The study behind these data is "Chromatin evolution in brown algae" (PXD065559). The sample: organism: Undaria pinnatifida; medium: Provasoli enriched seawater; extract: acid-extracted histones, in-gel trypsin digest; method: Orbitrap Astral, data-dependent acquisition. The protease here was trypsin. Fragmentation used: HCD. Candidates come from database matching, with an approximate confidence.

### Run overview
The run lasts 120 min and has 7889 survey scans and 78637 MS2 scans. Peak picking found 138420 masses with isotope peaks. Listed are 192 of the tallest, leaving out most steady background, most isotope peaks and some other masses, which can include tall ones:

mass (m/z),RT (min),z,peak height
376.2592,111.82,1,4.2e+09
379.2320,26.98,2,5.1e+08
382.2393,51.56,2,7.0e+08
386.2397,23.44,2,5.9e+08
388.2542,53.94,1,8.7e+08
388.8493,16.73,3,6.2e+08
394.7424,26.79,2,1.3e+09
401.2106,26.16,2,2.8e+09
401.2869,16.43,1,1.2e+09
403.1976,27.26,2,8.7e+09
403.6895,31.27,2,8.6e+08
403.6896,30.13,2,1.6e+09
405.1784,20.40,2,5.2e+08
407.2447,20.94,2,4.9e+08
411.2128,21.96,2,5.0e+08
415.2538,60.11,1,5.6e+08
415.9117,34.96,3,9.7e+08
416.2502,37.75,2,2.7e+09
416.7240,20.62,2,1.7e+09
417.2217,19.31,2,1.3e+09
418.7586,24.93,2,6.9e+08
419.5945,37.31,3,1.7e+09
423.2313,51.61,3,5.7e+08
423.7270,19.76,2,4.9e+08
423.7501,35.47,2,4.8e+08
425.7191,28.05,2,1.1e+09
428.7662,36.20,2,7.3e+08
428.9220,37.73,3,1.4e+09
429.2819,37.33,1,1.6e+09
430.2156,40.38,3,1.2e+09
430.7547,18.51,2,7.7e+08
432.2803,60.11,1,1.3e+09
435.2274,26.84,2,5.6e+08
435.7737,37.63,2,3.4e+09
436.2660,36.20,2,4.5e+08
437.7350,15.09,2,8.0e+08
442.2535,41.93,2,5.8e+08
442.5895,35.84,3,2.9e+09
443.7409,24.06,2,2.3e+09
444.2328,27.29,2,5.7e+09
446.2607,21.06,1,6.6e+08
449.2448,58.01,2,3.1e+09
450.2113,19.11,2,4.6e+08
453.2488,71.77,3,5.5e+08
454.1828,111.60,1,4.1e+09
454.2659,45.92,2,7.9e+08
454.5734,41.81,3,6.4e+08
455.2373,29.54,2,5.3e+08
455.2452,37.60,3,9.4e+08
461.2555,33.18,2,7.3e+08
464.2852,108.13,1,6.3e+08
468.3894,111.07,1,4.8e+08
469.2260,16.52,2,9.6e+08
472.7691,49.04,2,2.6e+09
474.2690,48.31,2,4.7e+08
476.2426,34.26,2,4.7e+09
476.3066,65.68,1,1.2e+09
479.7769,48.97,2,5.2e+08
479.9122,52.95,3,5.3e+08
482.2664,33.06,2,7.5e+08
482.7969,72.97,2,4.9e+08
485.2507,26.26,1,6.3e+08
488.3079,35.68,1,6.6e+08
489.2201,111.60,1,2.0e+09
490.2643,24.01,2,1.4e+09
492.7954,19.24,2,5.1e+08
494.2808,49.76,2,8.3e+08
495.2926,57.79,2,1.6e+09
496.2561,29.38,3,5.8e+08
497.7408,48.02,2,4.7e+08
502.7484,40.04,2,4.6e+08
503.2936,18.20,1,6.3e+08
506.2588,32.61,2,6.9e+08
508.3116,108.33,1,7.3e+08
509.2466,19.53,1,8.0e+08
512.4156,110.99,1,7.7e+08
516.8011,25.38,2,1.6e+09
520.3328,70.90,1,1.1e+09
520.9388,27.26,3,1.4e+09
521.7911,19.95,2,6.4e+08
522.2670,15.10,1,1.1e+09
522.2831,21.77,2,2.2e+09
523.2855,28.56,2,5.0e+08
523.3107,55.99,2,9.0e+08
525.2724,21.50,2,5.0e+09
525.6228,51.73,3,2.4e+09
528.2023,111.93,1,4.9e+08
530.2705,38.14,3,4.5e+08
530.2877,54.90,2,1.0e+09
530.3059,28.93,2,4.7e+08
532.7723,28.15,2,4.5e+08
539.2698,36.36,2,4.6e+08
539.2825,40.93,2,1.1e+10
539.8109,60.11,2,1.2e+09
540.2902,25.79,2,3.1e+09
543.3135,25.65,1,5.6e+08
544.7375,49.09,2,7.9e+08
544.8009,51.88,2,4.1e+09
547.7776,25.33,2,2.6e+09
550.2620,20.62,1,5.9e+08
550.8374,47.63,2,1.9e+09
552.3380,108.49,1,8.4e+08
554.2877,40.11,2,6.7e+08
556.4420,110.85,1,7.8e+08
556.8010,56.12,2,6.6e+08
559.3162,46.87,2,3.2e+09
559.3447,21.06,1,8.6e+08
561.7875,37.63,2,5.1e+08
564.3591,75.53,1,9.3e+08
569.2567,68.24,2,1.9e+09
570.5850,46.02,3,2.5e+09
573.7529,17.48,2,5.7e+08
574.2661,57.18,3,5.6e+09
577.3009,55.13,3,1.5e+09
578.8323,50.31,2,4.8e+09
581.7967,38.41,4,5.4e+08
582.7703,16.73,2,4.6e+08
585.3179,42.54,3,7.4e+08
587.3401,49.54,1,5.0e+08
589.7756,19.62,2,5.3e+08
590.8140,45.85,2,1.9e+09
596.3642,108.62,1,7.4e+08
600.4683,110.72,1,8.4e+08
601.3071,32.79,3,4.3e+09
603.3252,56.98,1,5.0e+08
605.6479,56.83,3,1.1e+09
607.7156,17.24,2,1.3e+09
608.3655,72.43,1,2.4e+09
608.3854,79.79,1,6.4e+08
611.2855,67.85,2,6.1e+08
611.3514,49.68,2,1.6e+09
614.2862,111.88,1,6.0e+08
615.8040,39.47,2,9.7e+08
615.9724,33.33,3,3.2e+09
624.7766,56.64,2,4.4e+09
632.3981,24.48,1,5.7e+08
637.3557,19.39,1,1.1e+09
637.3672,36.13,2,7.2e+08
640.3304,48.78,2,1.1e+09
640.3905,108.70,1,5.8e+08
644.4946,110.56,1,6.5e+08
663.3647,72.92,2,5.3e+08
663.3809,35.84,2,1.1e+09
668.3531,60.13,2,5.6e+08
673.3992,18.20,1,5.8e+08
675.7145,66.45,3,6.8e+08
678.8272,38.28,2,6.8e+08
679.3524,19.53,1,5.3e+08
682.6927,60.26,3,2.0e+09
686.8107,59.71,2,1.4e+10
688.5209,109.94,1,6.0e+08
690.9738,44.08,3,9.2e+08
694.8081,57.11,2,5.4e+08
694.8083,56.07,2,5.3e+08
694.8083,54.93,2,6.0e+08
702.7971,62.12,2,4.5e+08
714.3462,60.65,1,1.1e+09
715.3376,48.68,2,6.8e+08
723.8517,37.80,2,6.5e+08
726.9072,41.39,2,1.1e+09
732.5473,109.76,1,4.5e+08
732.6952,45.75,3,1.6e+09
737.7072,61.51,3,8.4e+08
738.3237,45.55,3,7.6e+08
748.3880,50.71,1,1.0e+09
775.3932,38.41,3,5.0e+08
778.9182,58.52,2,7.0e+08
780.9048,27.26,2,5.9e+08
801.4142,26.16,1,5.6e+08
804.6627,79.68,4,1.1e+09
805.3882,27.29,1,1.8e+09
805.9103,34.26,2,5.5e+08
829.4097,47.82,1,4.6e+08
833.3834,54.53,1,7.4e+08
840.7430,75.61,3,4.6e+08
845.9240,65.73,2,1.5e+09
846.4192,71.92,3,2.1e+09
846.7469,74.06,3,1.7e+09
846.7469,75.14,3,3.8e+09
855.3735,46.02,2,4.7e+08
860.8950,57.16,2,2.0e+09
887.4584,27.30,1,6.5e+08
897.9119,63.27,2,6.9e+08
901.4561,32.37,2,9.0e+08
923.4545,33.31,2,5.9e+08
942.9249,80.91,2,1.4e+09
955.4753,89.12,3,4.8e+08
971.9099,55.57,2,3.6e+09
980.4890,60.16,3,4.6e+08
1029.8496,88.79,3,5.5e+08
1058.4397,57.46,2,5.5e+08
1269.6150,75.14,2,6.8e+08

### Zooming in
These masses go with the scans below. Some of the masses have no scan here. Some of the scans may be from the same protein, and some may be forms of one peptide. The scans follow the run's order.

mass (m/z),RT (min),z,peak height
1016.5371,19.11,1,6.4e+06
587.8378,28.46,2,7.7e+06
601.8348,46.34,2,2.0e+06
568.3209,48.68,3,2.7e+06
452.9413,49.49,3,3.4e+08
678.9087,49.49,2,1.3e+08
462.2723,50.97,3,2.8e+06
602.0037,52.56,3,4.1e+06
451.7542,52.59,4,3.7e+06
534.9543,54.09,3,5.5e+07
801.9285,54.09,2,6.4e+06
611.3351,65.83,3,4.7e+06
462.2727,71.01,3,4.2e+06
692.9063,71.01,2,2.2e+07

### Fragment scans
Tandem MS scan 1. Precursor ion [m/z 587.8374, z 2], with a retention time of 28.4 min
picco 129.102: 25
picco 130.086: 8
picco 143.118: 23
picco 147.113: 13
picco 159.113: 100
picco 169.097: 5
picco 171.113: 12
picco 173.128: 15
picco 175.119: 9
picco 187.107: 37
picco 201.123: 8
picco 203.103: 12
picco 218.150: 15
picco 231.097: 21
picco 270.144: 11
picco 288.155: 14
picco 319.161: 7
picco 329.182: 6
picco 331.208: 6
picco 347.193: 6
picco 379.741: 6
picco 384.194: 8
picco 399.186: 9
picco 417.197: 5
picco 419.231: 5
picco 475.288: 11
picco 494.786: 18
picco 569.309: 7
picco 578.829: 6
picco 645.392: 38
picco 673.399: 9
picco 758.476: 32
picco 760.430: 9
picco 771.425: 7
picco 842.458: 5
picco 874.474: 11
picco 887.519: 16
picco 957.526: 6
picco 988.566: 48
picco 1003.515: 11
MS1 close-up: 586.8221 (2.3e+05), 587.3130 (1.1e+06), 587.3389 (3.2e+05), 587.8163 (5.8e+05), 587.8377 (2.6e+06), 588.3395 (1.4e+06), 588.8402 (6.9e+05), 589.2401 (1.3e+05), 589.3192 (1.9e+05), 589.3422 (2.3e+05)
Peak assignments: [(129.10, "y1-H2O"), (130.09, "y1-NH3"), (143.12, "internal LG-CO"), (147.11, "y1"), (159.11, "a2"), (169.10, "b2-H2O"), (171.11, "internal LG"), (187.11, "b2"), (201.12, "y2-NH3"), (203.10, "internal TE-CO"), (218.15, "y2"), (231.10, "internal TE"), (270.14, "b3-H2O"), (288.16, "b3"), (329.18, "y3-H2O"), (347.19, "y3"), (379.74, "y7++"), (399.19, "b4-H2O"), (417.20, "b4"), (475.29, "y4"), (494.79, "y9++"), (578.83, "prec-H2O++"), (645.39, "y6"), (758.48, "y7"), (887.52, "y8"), (957.53, "b9"), (988.57, "y9")]
Peptide: SVTELGLKEAK [99%]
Source protein: 50S ribosomal protein L12 (rpl12, A0A6B7II65, Scytosiphon promiscuus)

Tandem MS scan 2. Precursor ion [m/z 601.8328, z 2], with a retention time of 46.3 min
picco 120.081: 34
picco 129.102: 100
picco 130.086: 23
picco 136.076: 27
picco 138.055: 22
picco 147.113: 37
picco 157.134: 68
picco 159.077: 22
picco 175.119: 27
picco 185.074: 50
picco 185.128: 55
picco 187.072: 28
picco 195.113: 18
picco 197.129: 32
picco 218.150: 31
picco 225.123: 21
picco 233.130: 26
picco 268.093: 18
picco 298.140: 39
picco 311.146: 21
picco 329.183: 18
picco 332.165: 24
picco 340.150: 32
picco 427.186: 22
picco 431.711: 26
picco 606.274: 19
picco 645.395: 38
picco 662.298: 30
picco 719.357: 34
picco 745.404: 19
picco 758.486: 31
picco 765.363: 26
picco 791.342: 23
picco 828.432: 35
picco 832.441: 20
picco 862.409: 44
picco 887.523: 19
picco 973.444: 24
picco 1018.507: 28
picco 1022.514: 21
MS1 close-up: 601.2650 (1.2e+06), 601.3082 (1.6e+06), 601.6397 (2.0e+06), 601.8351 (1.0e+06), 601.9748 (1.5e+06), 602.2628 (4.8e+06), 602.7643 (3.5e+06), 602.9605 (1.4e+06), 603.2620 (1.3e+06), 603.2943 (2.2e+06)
Relative to scan 1, the neutral mass is about 27.99 Da heavier. Recurring here: scan 1's y1, y2, y6, y7 and y8.
Peak assignments: [(129.10, "y1-H2O"), (130.09, "y1-NH3"), (147.11, "y1"), (218.15, "y2"), (298.14, "b3-H2O"), (329.18, "y3-H2O"), (427.19, "b4-H2O"), (645.40, "y6"), (758.49, "y7"), (887.52, "y8")]
Peptide: (+27.99)-SVTELGLKEAK [80%] or other [20%]
Source protein: 50S ribosomal protein L12 (rpl12, A0A6B7II65, Scytosiphon promiscuus), if the peptide is right

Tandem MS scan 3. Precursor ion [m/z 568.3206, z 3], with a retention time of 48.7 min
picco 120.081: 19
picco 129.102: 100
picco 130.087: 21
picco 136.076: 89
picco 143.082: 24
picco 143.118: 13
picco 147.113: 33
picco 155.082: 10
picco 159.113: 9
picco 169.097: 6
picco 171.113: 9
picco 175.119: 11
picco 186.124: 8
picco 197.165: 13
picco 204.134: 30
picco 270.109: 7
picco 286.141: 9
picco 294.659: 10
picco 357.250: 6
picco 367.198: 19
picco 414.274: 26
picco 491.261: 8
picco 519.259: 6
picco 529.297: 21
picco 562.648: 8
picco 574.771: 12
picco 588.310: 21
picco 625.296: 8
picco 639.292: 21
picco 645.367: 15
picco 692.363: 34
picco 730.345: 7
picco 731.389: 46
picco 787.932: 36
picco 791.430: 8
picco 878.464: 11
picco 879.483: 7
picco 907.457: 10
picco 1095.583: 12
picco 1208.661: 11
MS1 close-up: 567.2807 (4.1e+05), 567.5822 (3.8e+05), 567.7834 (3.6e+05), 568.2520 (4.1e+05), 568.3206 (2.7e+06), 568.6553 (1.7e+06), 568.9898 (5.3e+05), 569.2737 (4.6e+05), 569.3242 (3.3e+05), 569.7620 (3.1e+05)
Peak assignments: [(129.10, "y1-H2O"), (130.09, "y1-NH3"), (136.08, "Y immonium"), (147.11, "y1"), (186.12, "y2-H2O"), (204.13, "y2"), (286.14, "internal LGD"), (367.20, "y3"), (562.65, "prec-NH3+++"), (645.37, "y11++"), (731.39, "y13++"), (787.93, "y14++"), (907.46, "y8")]
Peptide: KLGDILRPLNSEYGK [99%]
Source protein: Photosystem II reaction center protein H (psbH, A0A6B7II72, Scytosiphon promiscuus)

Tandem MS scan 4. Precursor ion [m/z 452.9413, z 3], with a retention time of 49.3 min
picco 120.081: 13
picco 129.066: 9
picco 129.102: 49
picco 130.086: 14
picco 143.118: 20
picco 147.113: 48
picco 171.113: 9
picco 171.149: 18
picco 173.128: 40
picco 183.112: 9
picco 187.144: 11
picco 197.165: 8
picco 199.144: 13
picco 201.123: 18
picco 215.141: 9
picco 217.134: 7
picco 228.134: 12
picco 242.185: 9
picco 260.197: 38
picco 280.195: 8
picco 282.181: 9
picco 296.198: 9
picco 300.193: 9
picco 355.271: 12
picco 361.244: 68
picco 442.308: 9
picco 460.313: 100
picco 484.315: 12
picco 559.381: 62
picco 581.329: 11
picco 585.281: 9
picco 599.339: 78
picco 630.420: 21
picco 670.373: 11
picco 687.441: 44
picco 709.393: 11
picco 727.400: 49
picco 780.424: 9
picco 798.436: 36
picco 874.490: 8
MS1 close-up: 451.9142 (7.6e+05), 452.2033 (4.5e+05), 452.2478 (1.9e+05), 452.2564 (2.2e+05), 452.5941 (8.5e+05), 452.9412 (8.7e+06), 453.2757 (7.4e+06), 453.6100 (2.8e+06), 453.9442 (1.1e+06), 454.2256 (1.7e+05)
Peak assignments: [(129.07, "internal AG"), (129.10, "y1-H2O"), (130.09, "y1-NH3"), (143.12, "internal AV-CO"), (147.11, "y1"), (171.11, "internal AV"), (171.15, "internal VV-CO"), (173.13, "internal VT-CO"), (183.11, "internal VT-H2O"), (187.14, "internal TL-CO"), (199.14, "internal VV"), (201.12, "internal VT"), (215.14, "internal TL"), (228.13, "internal GAV"), (242.19, "y2-H2O"), (260.20, "y2"), (280.20, "y5++"), (282.18, "internal VVT-H2O"), (300.19, "internal VVT"), (361.24, "y3"), (460.31, "y4"), (559.38, "y5"), (581.33, "b5-H2O"), (599.34, "b5"), (630.42, "y6"), (670.37, "b6"), (687.44, "y7"), (709.39, "b7-H2O"), (727.40, "b7"), (780.42, "b8-H2O"), (798.44, "b8")]
Peptide: KVLEEAGAVVTLK [99%]
Source protein: 50S ribosomal protein L12 (rpl12, A0A6B7II65, Scytosiphon promiscuus)

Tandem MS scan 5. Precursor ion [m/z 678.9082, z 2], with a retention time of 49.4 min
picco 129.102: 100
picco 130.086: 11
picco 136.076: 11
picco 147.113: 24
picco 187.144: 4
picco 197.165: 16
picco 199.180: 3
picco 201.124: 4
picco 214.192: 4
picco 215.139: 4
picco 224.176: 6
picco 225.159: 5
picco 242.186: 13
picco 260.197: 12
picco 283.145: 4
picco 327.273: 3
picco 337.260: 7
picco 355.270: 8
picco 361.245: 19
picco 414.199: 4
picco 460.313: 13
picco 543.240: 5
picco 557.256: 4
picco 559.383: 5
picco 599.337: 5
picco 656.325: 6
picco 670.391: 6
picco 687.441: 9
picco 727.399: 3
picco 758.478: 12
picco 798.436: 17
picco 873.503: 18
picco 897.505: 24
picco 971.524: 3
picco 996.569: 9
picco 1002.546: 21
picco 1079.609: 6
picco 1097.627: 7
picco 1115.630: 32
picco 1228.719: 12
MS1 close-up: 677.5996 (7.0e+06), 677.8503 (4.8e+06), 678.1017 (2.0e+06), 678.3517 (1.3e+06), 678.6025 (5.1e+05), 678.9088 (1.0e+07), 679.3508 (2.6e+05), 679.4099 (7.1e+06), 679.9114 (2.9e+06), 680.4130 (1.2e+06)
Peak assignments: [(129.10, "y1-H2O"), (130.09, "y1-NH3"), (147.11, "y1"), (187.14, "internal TL-CO"), (201.12, "internal VT"), (214.19, "a2"), (215.14, "internal TL"), (224.18, "b2-H2O"), (225.16, "b2-NH3"), (242.19, "b2"), (260.20, "y2"), (361.25, "y3"), (460.31, "y4"), (559.38, "y5"), (599.34, "b5"), (670.39, "prec-NH3++"), (687.44, "y7"), (727.40, "b7"), (758.48, "y8"), (798.44, "b8"), (897.51, "b9"), (996.57, "b10"), (1079.61, "b11-H2O"), (1097.63, "b11"), (1115.63, "y11"), (1228.72, "y12")]
Peptide: KLVEEAGAVVTLK [60%] or KVLEEAGAVVTLK [15%] or other [25%]
Two adjacent residues could be the other way round.

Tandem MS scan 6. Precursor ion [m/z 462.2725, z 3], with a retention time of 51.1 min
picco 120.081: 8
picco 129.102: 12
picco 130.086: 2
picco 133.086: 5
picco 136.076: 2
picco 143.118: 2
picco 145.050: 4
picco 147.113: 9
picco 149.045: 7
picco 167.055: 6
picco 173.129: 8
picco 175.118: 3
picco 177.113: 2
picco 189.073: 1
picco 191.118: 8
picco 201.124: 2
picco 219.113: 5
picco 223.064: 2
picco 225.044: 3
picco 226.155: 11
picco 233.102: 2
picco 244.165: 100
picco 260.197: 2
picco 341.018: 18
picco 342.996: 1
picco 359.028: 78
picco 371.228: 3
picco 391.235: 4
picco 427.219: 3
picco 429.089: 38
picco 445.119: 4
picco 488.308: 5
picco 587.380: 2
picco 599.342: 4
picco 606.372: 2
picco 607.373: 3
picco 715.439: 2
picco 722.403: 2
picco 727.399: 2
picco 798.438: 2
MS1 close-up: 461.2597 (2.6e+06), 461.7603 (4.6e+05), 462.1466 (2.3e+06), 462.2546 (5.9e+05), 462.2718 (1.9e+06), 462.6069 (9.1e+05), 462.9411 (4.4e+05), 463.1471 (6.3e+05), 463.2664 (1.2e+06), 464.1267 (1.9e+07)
Peak assignments: [(129.10, "y1-H2O"), (130.09, "y1-NH3"), (147.11, "y1"), (260.20, "y2"), (371.23, "y3-H2O"), (488.31, "y4"), (587.38, "y5"), (599.34, "b5"), (715.44, "y7"), (727.40, "b7"), (798.44, "b8")]
Peptide: KVLEEAGAVVT(+27.99)LK [40%] or other [60%]
Source protein: 50S ribosomal protein L12 (rpl12, A0A6B7II65, Scytosiphon promiscuus), if the peptide is right

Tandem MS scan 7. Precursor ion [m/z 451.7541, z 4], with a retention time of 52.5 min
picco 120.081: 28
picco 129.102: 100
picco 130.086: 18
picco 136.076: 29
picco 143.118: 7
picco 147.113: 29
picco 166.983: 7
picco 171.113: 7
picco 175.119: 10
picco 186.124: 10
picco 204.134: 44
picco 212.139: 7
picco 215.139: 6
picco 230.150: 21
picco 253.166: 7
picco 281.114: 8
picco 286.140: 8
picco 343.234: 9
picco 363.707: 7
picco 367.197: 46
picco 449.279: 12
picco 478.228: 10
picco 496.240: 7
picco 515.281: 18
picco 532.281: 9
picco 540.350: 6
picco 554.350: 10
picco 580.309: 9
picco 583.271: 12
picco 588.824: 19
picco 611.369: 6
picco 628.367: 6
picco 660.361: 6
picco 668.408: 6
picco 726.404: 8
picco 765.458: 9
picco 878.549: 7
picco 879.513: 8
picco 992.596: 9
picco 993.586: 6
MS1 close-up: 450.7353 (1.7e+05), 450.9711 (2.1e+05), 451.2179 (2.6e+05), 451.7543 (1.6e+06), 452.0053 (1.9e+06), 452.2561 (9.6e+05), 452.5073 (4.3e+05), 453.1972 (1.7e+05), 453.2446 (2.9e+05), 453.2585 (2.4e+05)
Against scan 3, the neutral mass is about 101.05 Da heavier. The peaks in common include scan 3's y1, y2 and y3.
Peak assignments: [(129.10, "y1-H2O"), (130.09, "y1-NH3"), (136.08, "Y immonium"), (143.12, "internal LG-CO"), (147.11, "y1"), (171.11, "internal LG"), (186.12, "y2-H2O"), (204.13, "y2"), (212.14, "b2-H2O"), (230.15, "b2"), (286.14, "internal LGD"), (343.23, "b3"), (367.20, "y3"), (449.28, "b8++"), (478.23, "y4-H2O"), (496.24, "y4"), (515.28, "b5"), (532.28, "y9++"), (554.35, "b10++"), (580.31, "y10-NH3++"), (583.27, "y5"), (588.82, "y10++"), (611.37, "b11++"), (628.37, "b6")]
Peptide: TKLGDILRPLNSEYGK [99%]
Source protein: Photosystem II reaction center protein H (psbH, A0A6B7II72, Scytosiphon promiscuus)

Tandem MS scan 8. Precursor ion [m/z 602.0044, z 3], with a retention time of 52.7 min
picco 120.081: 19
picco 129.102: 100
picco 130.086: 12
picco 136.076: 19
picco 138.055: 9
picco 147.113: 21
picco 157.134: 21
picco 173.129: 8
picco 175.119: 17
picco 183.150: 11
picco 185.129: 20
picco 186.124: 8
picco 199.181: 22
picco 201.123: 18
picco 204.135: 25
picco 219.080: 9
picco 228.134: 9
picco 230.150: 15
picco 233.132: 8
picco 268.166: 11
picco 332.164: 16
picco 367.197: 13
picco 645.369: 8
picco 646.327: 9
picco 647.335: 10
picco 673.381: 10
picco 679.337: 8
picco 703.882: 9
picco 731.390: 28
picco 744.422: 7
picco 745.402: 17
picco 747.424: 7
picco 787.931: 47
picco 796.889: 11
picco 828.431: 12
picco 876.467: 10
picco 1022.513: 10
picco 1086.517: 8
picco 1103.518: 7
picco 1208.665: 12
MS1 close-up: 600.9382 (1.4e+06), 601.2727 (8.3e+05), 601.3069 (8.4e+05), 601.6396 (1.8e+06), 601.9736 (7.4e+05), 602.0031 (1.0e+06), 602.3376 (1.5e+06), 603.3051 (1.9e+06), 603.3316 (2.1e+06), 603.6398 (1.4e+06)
Same neutral mass as scan 7, at another charge and at about the same time. Recurring here: scan 7's b2, y1, y2 and y3.
Peak assignments: [(129.10, "y1-H2O"), (130.09, "y1-NH3"), (136.08, "Y immonium"), (147.11, "y1"), (186.12, "y2-H2O"), (204.14, "y2"), (230.15, "b2"), (367.20, "y3"), (645.37, "y11++"), (731.39, "y13++"), (787.93, "y14++")]
Peptide: TKLGDILRPLNSEYGK [90%]
Source protein: Photosystem II reaction center protein H (psbH, A0A6B7II72, Scytosiphon promiscuus)

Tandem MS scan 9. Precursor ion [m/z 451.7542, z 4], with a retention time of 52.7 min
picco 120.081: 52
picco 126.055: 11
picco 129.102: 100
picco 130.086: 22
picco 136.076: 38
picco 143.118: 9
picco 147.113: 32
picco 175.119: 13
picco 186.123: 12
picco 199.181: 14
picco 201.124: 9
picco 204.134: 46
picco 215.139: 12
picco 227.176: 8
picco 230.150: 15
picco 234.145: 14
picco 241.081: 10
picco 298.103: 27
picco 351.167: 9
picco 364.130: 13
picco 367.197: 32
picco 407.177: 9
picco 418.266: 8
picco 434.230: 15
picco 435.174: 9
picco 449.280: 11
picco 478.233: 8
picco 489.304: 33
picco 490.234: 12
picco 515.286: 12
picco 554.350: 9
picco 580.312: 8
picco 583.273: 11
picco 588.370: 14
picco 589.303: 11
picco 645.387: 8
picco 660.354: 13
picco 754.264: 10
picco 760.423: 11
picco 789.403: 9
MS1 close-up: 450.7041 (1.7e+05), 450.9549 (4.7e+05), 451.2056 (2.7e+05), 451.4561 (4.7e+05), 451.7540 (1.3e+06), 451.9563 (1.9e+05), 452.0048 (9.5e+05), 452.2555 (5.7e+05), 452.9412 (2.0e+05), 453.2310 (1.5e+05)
Same precursor as scan 7 and at about the same time. The peaks in common include that scan's b2, b5, b8++, b10++, y1, y2, y3 and y5.
Peak assignments: [(129.10, "y1-H2O"), (130.09, "y1-NH3"), (136.08, "Y immonium"), (147.11, "y1"), (186.12, "y2-H2O"), (204.13, "y2"), (230.15, "b2"), (367.20, "y3"), (449.28, "b8++"), (478.23, "y4-H2O"), (515.29, "b5"), (554.35, "b10++"), (580.31, "y10-NH3++"), (583.27, "y5")]
Peptide: TKLGDILRPLNSEYGK [99%]
Source protein: Photosystem II reaction center protein H (psbH, A0A6B7II72, Scytosiphon promiscuus)

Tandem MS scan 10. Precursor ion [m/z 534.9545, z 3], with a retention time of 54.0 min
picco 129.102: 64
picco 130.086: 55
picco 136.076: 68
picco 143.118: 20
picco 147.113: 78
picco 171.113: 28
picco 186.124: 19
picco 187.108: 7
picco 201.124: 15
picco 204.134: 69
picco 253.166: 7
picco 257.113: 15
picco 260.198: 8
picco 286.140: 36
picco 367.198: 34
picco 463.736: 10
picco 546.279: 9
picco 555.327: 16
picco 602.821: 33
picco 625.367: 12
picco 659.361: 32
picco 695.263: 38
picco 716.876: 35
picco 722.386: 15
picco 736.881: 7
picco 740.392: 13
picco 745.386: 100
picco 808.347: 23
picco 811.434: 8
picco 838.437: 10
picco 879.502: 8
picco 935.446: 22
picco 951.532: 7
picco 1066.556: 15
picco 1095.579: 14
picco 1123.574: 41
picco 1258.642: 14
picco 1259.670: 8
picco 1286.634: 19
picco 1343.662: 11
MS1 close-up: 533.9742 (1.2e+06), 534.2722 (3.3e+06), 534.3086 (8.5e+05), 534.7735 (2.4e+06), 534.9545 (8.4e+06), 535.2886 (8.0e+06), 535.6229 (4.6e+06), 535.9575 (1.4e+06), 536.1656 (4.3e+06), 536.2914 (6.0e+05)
Relative to scan 3, this peptide measures about 100.10 Da lighter. The peaks in common include that scan's y1, y2 and y3.
Peak assignments: [(129.10, "y1-H2O"), (130.09, "y1-NH3"), (136.08, "Y immonium"), (143.12, "a2"), (147.11, "y1"), (171.11, "b2"), (186.12, "y2-H2O"), (187.11, "y2-NH3"), (204.13, "y2"), (286.14, "b3"), (367.20, "y3"), (546.28, "y9++"), (602.82, "y10++"), (659.36, "y11++"), (716.88, "y12++"), (745.39, "y13++"), (935.45, "y8")]
Peptide: LGDILRPLNS(+27.99)EYGK [80%] or other [20%]
Source protein: Photosystem II reaction center protein H (psbH, A0A6B7II72, Scytosiphon promiscuus), if the peptide is right

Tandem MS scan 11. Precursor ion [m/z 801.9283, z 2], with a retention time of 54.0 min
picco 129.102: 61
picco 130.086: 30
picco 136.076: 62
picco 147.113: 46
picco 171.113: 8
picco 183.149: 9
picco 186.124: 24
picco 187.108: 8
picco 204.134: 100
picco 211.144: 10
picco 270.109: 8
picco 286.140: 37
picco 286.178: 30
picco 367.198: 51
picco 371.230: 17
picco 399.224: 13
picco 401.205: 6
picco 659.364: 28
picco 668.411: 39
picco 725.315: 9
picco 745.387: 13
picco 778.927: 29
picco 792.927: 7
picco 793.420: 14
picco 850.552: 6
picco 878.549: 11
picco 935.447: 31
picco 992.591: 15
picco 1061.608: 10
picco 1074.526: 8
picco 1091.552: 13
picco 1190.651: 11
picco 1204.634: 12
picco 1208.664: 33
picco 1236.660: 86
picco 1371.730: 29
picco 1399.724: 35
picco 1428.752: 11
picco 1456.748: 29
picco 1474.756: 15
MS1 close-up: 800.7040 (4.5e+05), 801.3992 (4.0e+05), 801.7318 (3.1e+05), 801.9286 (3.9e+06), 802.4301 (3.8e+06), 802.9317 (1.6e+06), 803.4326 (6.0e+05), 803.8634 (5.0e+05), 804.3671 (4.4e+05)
Compared with scan 3, this peptide measures about 100.10 Da lighter. The peaks in common include scan 3's y1, y2 and y3.
Peak assignments: [(129.10, "y1-H2O"), (130.09, "y1-NH3"), (136.08, "Y immonium"), (147.11, "y1"), (171.11, "b2"), (183.15, "internal PL-CO"), (186.12, "y2-H2O"), (187.11, "y2-NH3"), (204.13, "y2"), (211.14, "internal PL"), (286.14, "b3"), (367.20, "y3"), (371.23, "a4"), (399.22, "b4"), (659.36, "y11++"), (668.41, "b6"), (725.32, "y6"), (745.39, "y13++"), (792.93, "prec-H2O++"), (793.42, "prec-NH3++"), (850.55, "a8"), (878.55, "b8"), (935.45, "y8"), (992.59, "b9"), (1074.53, "y9-NH3"), (1091.55, "y9"), (1204.63, "y10"), (1208.66, "a11"), (1236.66, "b11"), (1371.73, "a12"), (1399.72, "b12"), (1428.75, "a13"), (1456.75, "b13")]
Peptide: LGDILRPLNS(+27.99)EYGK [85%] or other [15%]
Source protein: Photosystem II reaction center protein H (psbH, A0A6B7II72, Scytosiphon promiscuus)

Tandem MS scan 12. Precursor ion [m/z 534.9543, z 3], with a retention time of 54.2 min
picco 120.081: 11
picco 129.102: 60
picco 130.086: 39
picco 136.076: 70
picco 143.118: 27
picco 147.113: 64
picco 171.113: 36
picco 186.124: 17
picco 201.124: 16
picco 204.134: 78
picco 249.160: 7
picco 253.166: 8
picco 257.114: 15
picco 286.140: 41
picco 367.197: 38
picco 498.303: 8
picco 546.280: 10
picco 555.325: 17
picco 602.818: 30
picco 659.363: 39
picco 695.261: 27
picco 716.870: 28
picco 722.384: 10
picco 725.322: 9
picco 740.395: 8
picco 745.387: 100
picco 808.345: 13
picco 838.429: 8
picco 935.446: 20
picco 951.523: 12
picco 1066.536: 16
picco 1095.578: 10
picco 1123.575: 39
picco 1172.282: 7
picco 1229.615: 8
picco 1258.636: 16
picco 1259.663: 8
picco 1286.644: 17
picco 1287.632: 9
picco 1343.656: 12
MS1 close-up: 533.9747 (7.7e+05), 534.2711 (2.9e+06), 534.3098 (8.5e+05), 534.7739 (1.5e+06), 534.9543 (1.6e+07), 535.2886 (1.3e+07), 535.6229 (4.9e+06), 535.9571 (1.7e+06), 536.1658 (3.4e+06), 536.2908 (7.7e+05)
The same neutral mass as scan 11, at another charge and at about the same time. Shared peaks include scan 11's b2, b3, y1, y2, y3, y8, y11++ and y13++.
Peak assignments: [(129.10, "y1-H2O"), (130.09, "y1-NH3"), (136.08, "Y immonium"), (143.12, "a2"), (147.11, "y1"), (171.11, "b2"), (186.12, "y2-H2O"), (204.13, "y2"), (286.14, "b3"), (367.20, "y3"), (498.30, "internal DILR"), (546.28, "y9++"), (602.82, "y10++"), (659.36, "y11++"), (716.87, "y12++"), (745.39, "y13++"), (935.45, "y8")]
Peptide: LGDILRPLNS(+27.99)EYGK [85%] or other [15%]
Source protein: Photosystem II reaction center protein H (psbH, A0A6B7II72, Scytosiphon promiscuus)

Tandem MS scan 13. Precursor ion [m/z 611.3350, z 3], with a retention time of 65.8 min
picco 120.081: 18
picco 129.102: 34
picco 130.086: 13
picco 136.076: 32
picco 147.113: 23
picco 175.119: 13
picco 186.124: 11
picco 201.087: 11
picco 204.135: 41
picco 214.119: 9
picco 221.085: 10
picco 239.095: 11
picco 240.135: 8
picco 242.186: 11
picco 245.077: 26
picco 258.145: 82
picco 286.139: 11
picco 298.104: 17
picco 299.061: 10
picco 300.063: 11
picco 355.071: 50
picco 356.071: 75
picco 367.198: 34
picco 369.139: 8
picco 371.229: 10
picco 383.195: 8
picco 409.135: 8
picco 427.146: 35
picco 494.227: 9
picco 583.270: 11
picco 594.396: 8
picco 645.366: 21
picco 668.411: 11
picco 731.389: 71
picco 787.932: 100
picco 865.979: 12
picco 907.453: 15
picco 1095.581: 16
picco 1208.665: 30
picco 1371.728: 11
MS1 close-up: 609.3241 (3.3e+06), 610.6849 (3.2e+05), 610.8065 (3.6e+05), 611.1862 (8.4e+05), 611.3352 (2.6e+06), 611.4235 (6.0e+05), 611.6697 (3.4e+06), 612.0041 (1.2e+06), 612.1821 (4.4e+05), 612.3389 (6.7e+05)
Peak assignments: [(129.10, "y1-H2O"), (130.09, "y1-NH3"), (136.08, "Y immonium"), (147.11, "y1"), (186.12, "y2-H2O"), (204.14, "y2"), (240.14, "b2-H2O"), (242.19, "internal KL"), (258.15, "b2"), (286.14, "internal LGD"), (367.20, "y3"), (371.23, "b3"), (583.27, "y5"), (645.37, "y11++"), (731.39, "y13++"), (787.93, "y14++"), (907.45, "y8")]
Peptide: (+27.99)-TKLGDILRPLNSEYGK [50%] or TK(+27.99)LGDILRPLNSEYGK [30%] or T(+27.99)KLGDILRPLNSEYGK [10%]
Localization is not certain.
Source protein: Photosystem II reaction center protein H (psbH, A0A6B7II72, Scytosiphon promiscuus)

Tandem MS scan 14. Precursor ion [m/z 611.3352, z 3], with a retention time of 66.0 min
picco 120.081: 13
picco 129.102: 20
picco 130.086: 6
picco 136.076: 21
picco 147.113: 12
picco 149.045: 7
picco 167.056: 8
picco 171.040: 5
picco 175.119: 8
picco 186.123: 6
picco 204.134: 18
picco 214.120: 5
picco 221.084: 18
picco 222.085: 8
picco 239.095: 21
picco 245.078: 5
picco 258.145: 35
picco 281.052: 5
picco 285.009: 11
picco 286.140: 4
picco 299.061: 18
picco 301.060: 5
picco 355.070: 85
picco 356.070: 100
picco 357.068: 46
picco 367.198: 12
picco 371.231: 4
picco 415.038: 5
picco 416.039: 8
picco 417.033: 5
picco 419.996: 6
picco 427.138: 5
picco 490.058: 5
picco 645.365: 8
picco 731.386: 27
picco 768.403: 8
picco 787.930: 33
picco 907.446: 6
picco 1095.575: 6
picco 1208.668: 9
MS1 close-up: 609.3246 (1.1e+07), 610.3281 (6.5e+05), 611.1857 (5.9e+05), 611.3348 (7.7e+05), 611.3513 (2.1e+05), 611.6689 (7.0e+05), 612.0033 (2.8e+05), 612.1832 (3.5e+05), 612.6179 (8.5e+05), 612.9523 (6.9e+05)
Peak assignments: [(129.10, "y1-H2O"), (130.09, "y1-NH3"), (136.08, "Y immonium"), (147.11, "y1"), (186.12, "y2-H2O"), (204.13, "y2"), (258.15, "b2"), (286.14, "internal LGD"), (367.20, "y3"), (371.23, "b3"), (645.37, "y11++"), (731.39, "y13++"), (787.93, "y14++"), (907.45, "y8")]
Peptide: (+27.99)-TKLGDILRPLNSEYGK [20%] or T(+27.99)KLGDILRPLNSEYGK [10%] or TK(+27.99)LGDILRPLNSEYGK [10%] or other [60%]
Localization is not certain.
Source protein: Photosystem II reaction center protein H (psbH, A0A6B7II72, Scytosiphon promiscuus), if the peptide is right

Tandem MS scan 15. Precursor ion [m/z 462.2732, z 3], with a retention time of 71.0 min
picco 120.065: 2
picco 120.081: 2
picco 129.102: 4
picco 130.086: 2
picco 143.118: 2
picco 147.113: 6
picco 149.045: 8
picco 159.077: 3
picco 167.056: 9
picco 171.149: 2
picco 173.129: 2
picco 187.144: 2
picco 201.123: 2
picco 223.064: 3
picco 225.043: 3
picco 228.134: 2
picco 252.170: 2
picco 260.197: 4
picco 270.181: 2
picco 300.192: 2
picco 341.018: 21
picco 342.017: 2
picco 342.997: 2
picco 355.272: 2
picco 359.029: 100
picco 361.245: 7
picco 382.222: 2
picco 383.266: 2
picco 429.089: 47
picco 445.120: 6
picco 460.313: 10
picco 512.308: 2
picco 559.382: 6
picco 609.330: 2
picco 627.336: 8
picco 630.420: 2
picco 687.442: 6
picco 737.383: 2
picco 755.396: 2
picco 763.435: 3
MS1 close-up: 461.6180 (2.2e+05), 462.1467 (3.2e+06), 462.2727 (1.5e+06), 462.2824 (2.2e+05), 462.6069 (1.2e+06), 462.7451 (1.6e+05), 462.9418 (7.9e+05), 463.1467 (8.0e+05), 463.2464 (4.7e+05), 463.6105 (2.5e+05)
Against scan 4, the neutral mass is about 28.00 Da heavier. Shared peaks include scan 4's y1, y2, y3, y4, y5, y6 and y7. Moved by the same mass: that scan's b5 to 627.34, b7 to 755.40.
Peak assignments: [(129.10, "a1"), (130.09, "y1-NH3"), (147.11, "y1"), (228.13, "internal GAV"), (260.20, "y2"), (270.18, "internal AVV"), (300.19, "internal VVT"), (361.25, "y3"), (460.31, "y4"), (559.38, "y5"), (609.33, "b5-H2O"), (627.34, "b5"), (630.42, "y6"), (687.44, "y7"), (737.38, "b7-H2O"), (755.40, "b7")]
Peptide: (+27.99)-KVLEEAGAVVTLK [75%] or K(+27.99)VLEEAGAVVTLK [5%] or other [20%]
Localization is not certain.
Source protein: 50S ribosomal protein L12 (rpl12, A0A6B7II65, Scytosiphon promiscuus), if the peptide is right

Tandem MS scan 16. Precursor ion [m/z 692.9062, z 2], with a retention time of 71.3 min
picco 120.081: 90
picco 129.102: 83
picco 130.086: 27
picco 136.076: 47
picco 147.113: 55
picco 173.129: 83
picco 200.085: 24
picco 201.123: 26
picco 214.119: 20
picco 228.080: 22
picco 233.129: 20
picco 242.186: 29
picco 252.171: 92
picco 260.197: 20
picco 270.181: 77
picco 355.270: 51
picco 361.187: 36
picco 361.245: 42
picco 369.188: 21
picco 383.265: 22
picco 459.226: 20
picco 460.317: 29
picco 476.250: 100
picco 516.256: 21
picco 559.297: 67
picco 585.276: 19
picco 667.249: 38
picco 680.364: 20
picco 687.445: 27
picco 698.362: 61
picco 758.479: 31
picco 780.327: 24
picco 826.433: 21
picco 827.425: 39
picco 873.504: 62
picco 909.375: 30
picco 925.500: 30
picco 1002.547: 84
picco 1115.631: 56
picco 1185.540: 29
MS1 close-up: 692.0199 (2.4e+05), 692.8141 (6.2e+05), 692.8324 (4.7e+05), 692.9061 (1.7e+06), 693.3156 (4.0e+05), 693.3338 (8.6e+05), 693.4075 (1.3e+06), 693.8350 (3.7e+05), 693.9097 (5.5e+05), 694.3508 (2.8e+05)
Peak assignments: no assignments
Peptide: no reliable match

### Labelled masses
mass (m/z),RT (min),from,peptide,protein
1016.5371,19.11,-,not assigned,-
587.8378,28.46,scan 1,SVTELGLKEAK,rpl12
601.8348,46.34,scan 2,(+27.99)-SVTELGLKEAK (uncertain),"rpl12, if the peptide is right"
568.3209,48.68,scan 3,KLGDILRPLNSEYGK,psbH
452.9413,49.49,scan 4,KVLEEAGAVVTLK,rpl12
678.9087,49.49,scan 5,KLVEEAGAVVTLK (uncertain),-
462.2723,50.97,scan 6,KVLEEAGAVVT(+27.99)LK (only a guess),"rpl12, if the peptide is right"
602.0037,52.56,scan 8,TKLGDILRPLNSEYGK,psbH
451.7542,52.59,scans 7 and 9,TKLGDILRPLNSEYGK,psbH
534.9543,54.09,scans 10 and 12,LGDILRPLNS(+27.99)EYGK,psbH
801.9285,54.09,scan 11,LGDILRPLNS(+27.99)EYGK,psbH
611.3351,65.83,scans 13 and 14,(+27.99)-TKLGDILRPLNSEYGK (site uncertain),psbH
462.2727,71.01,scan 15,(+27.99)-KVLEEAGAVVTLK (uncertain),"rpl12, if the peptide is right"
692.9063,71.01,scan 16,not assigned,-

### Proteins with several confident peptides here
- Scans 1 and 4: 2 peptides of 50S ribosomal protein L12 (rpl12, A0A6B7II65, Scytosiphon promiscuus). These scans cover residues 84-94 and 118-130 of its 130 residues. Scans 2, 6 and 15 may belong here too.
- Scans 3, 7, 8, 9, 11, 12 and 13: 3 peptides of Photosystem II reaction center protein H (psbH, A0A6B7II72, Scytosiphon promiscuus). These scans cover residues 5-20 of its 67 residues. Scans 10 and 14 may belong here too.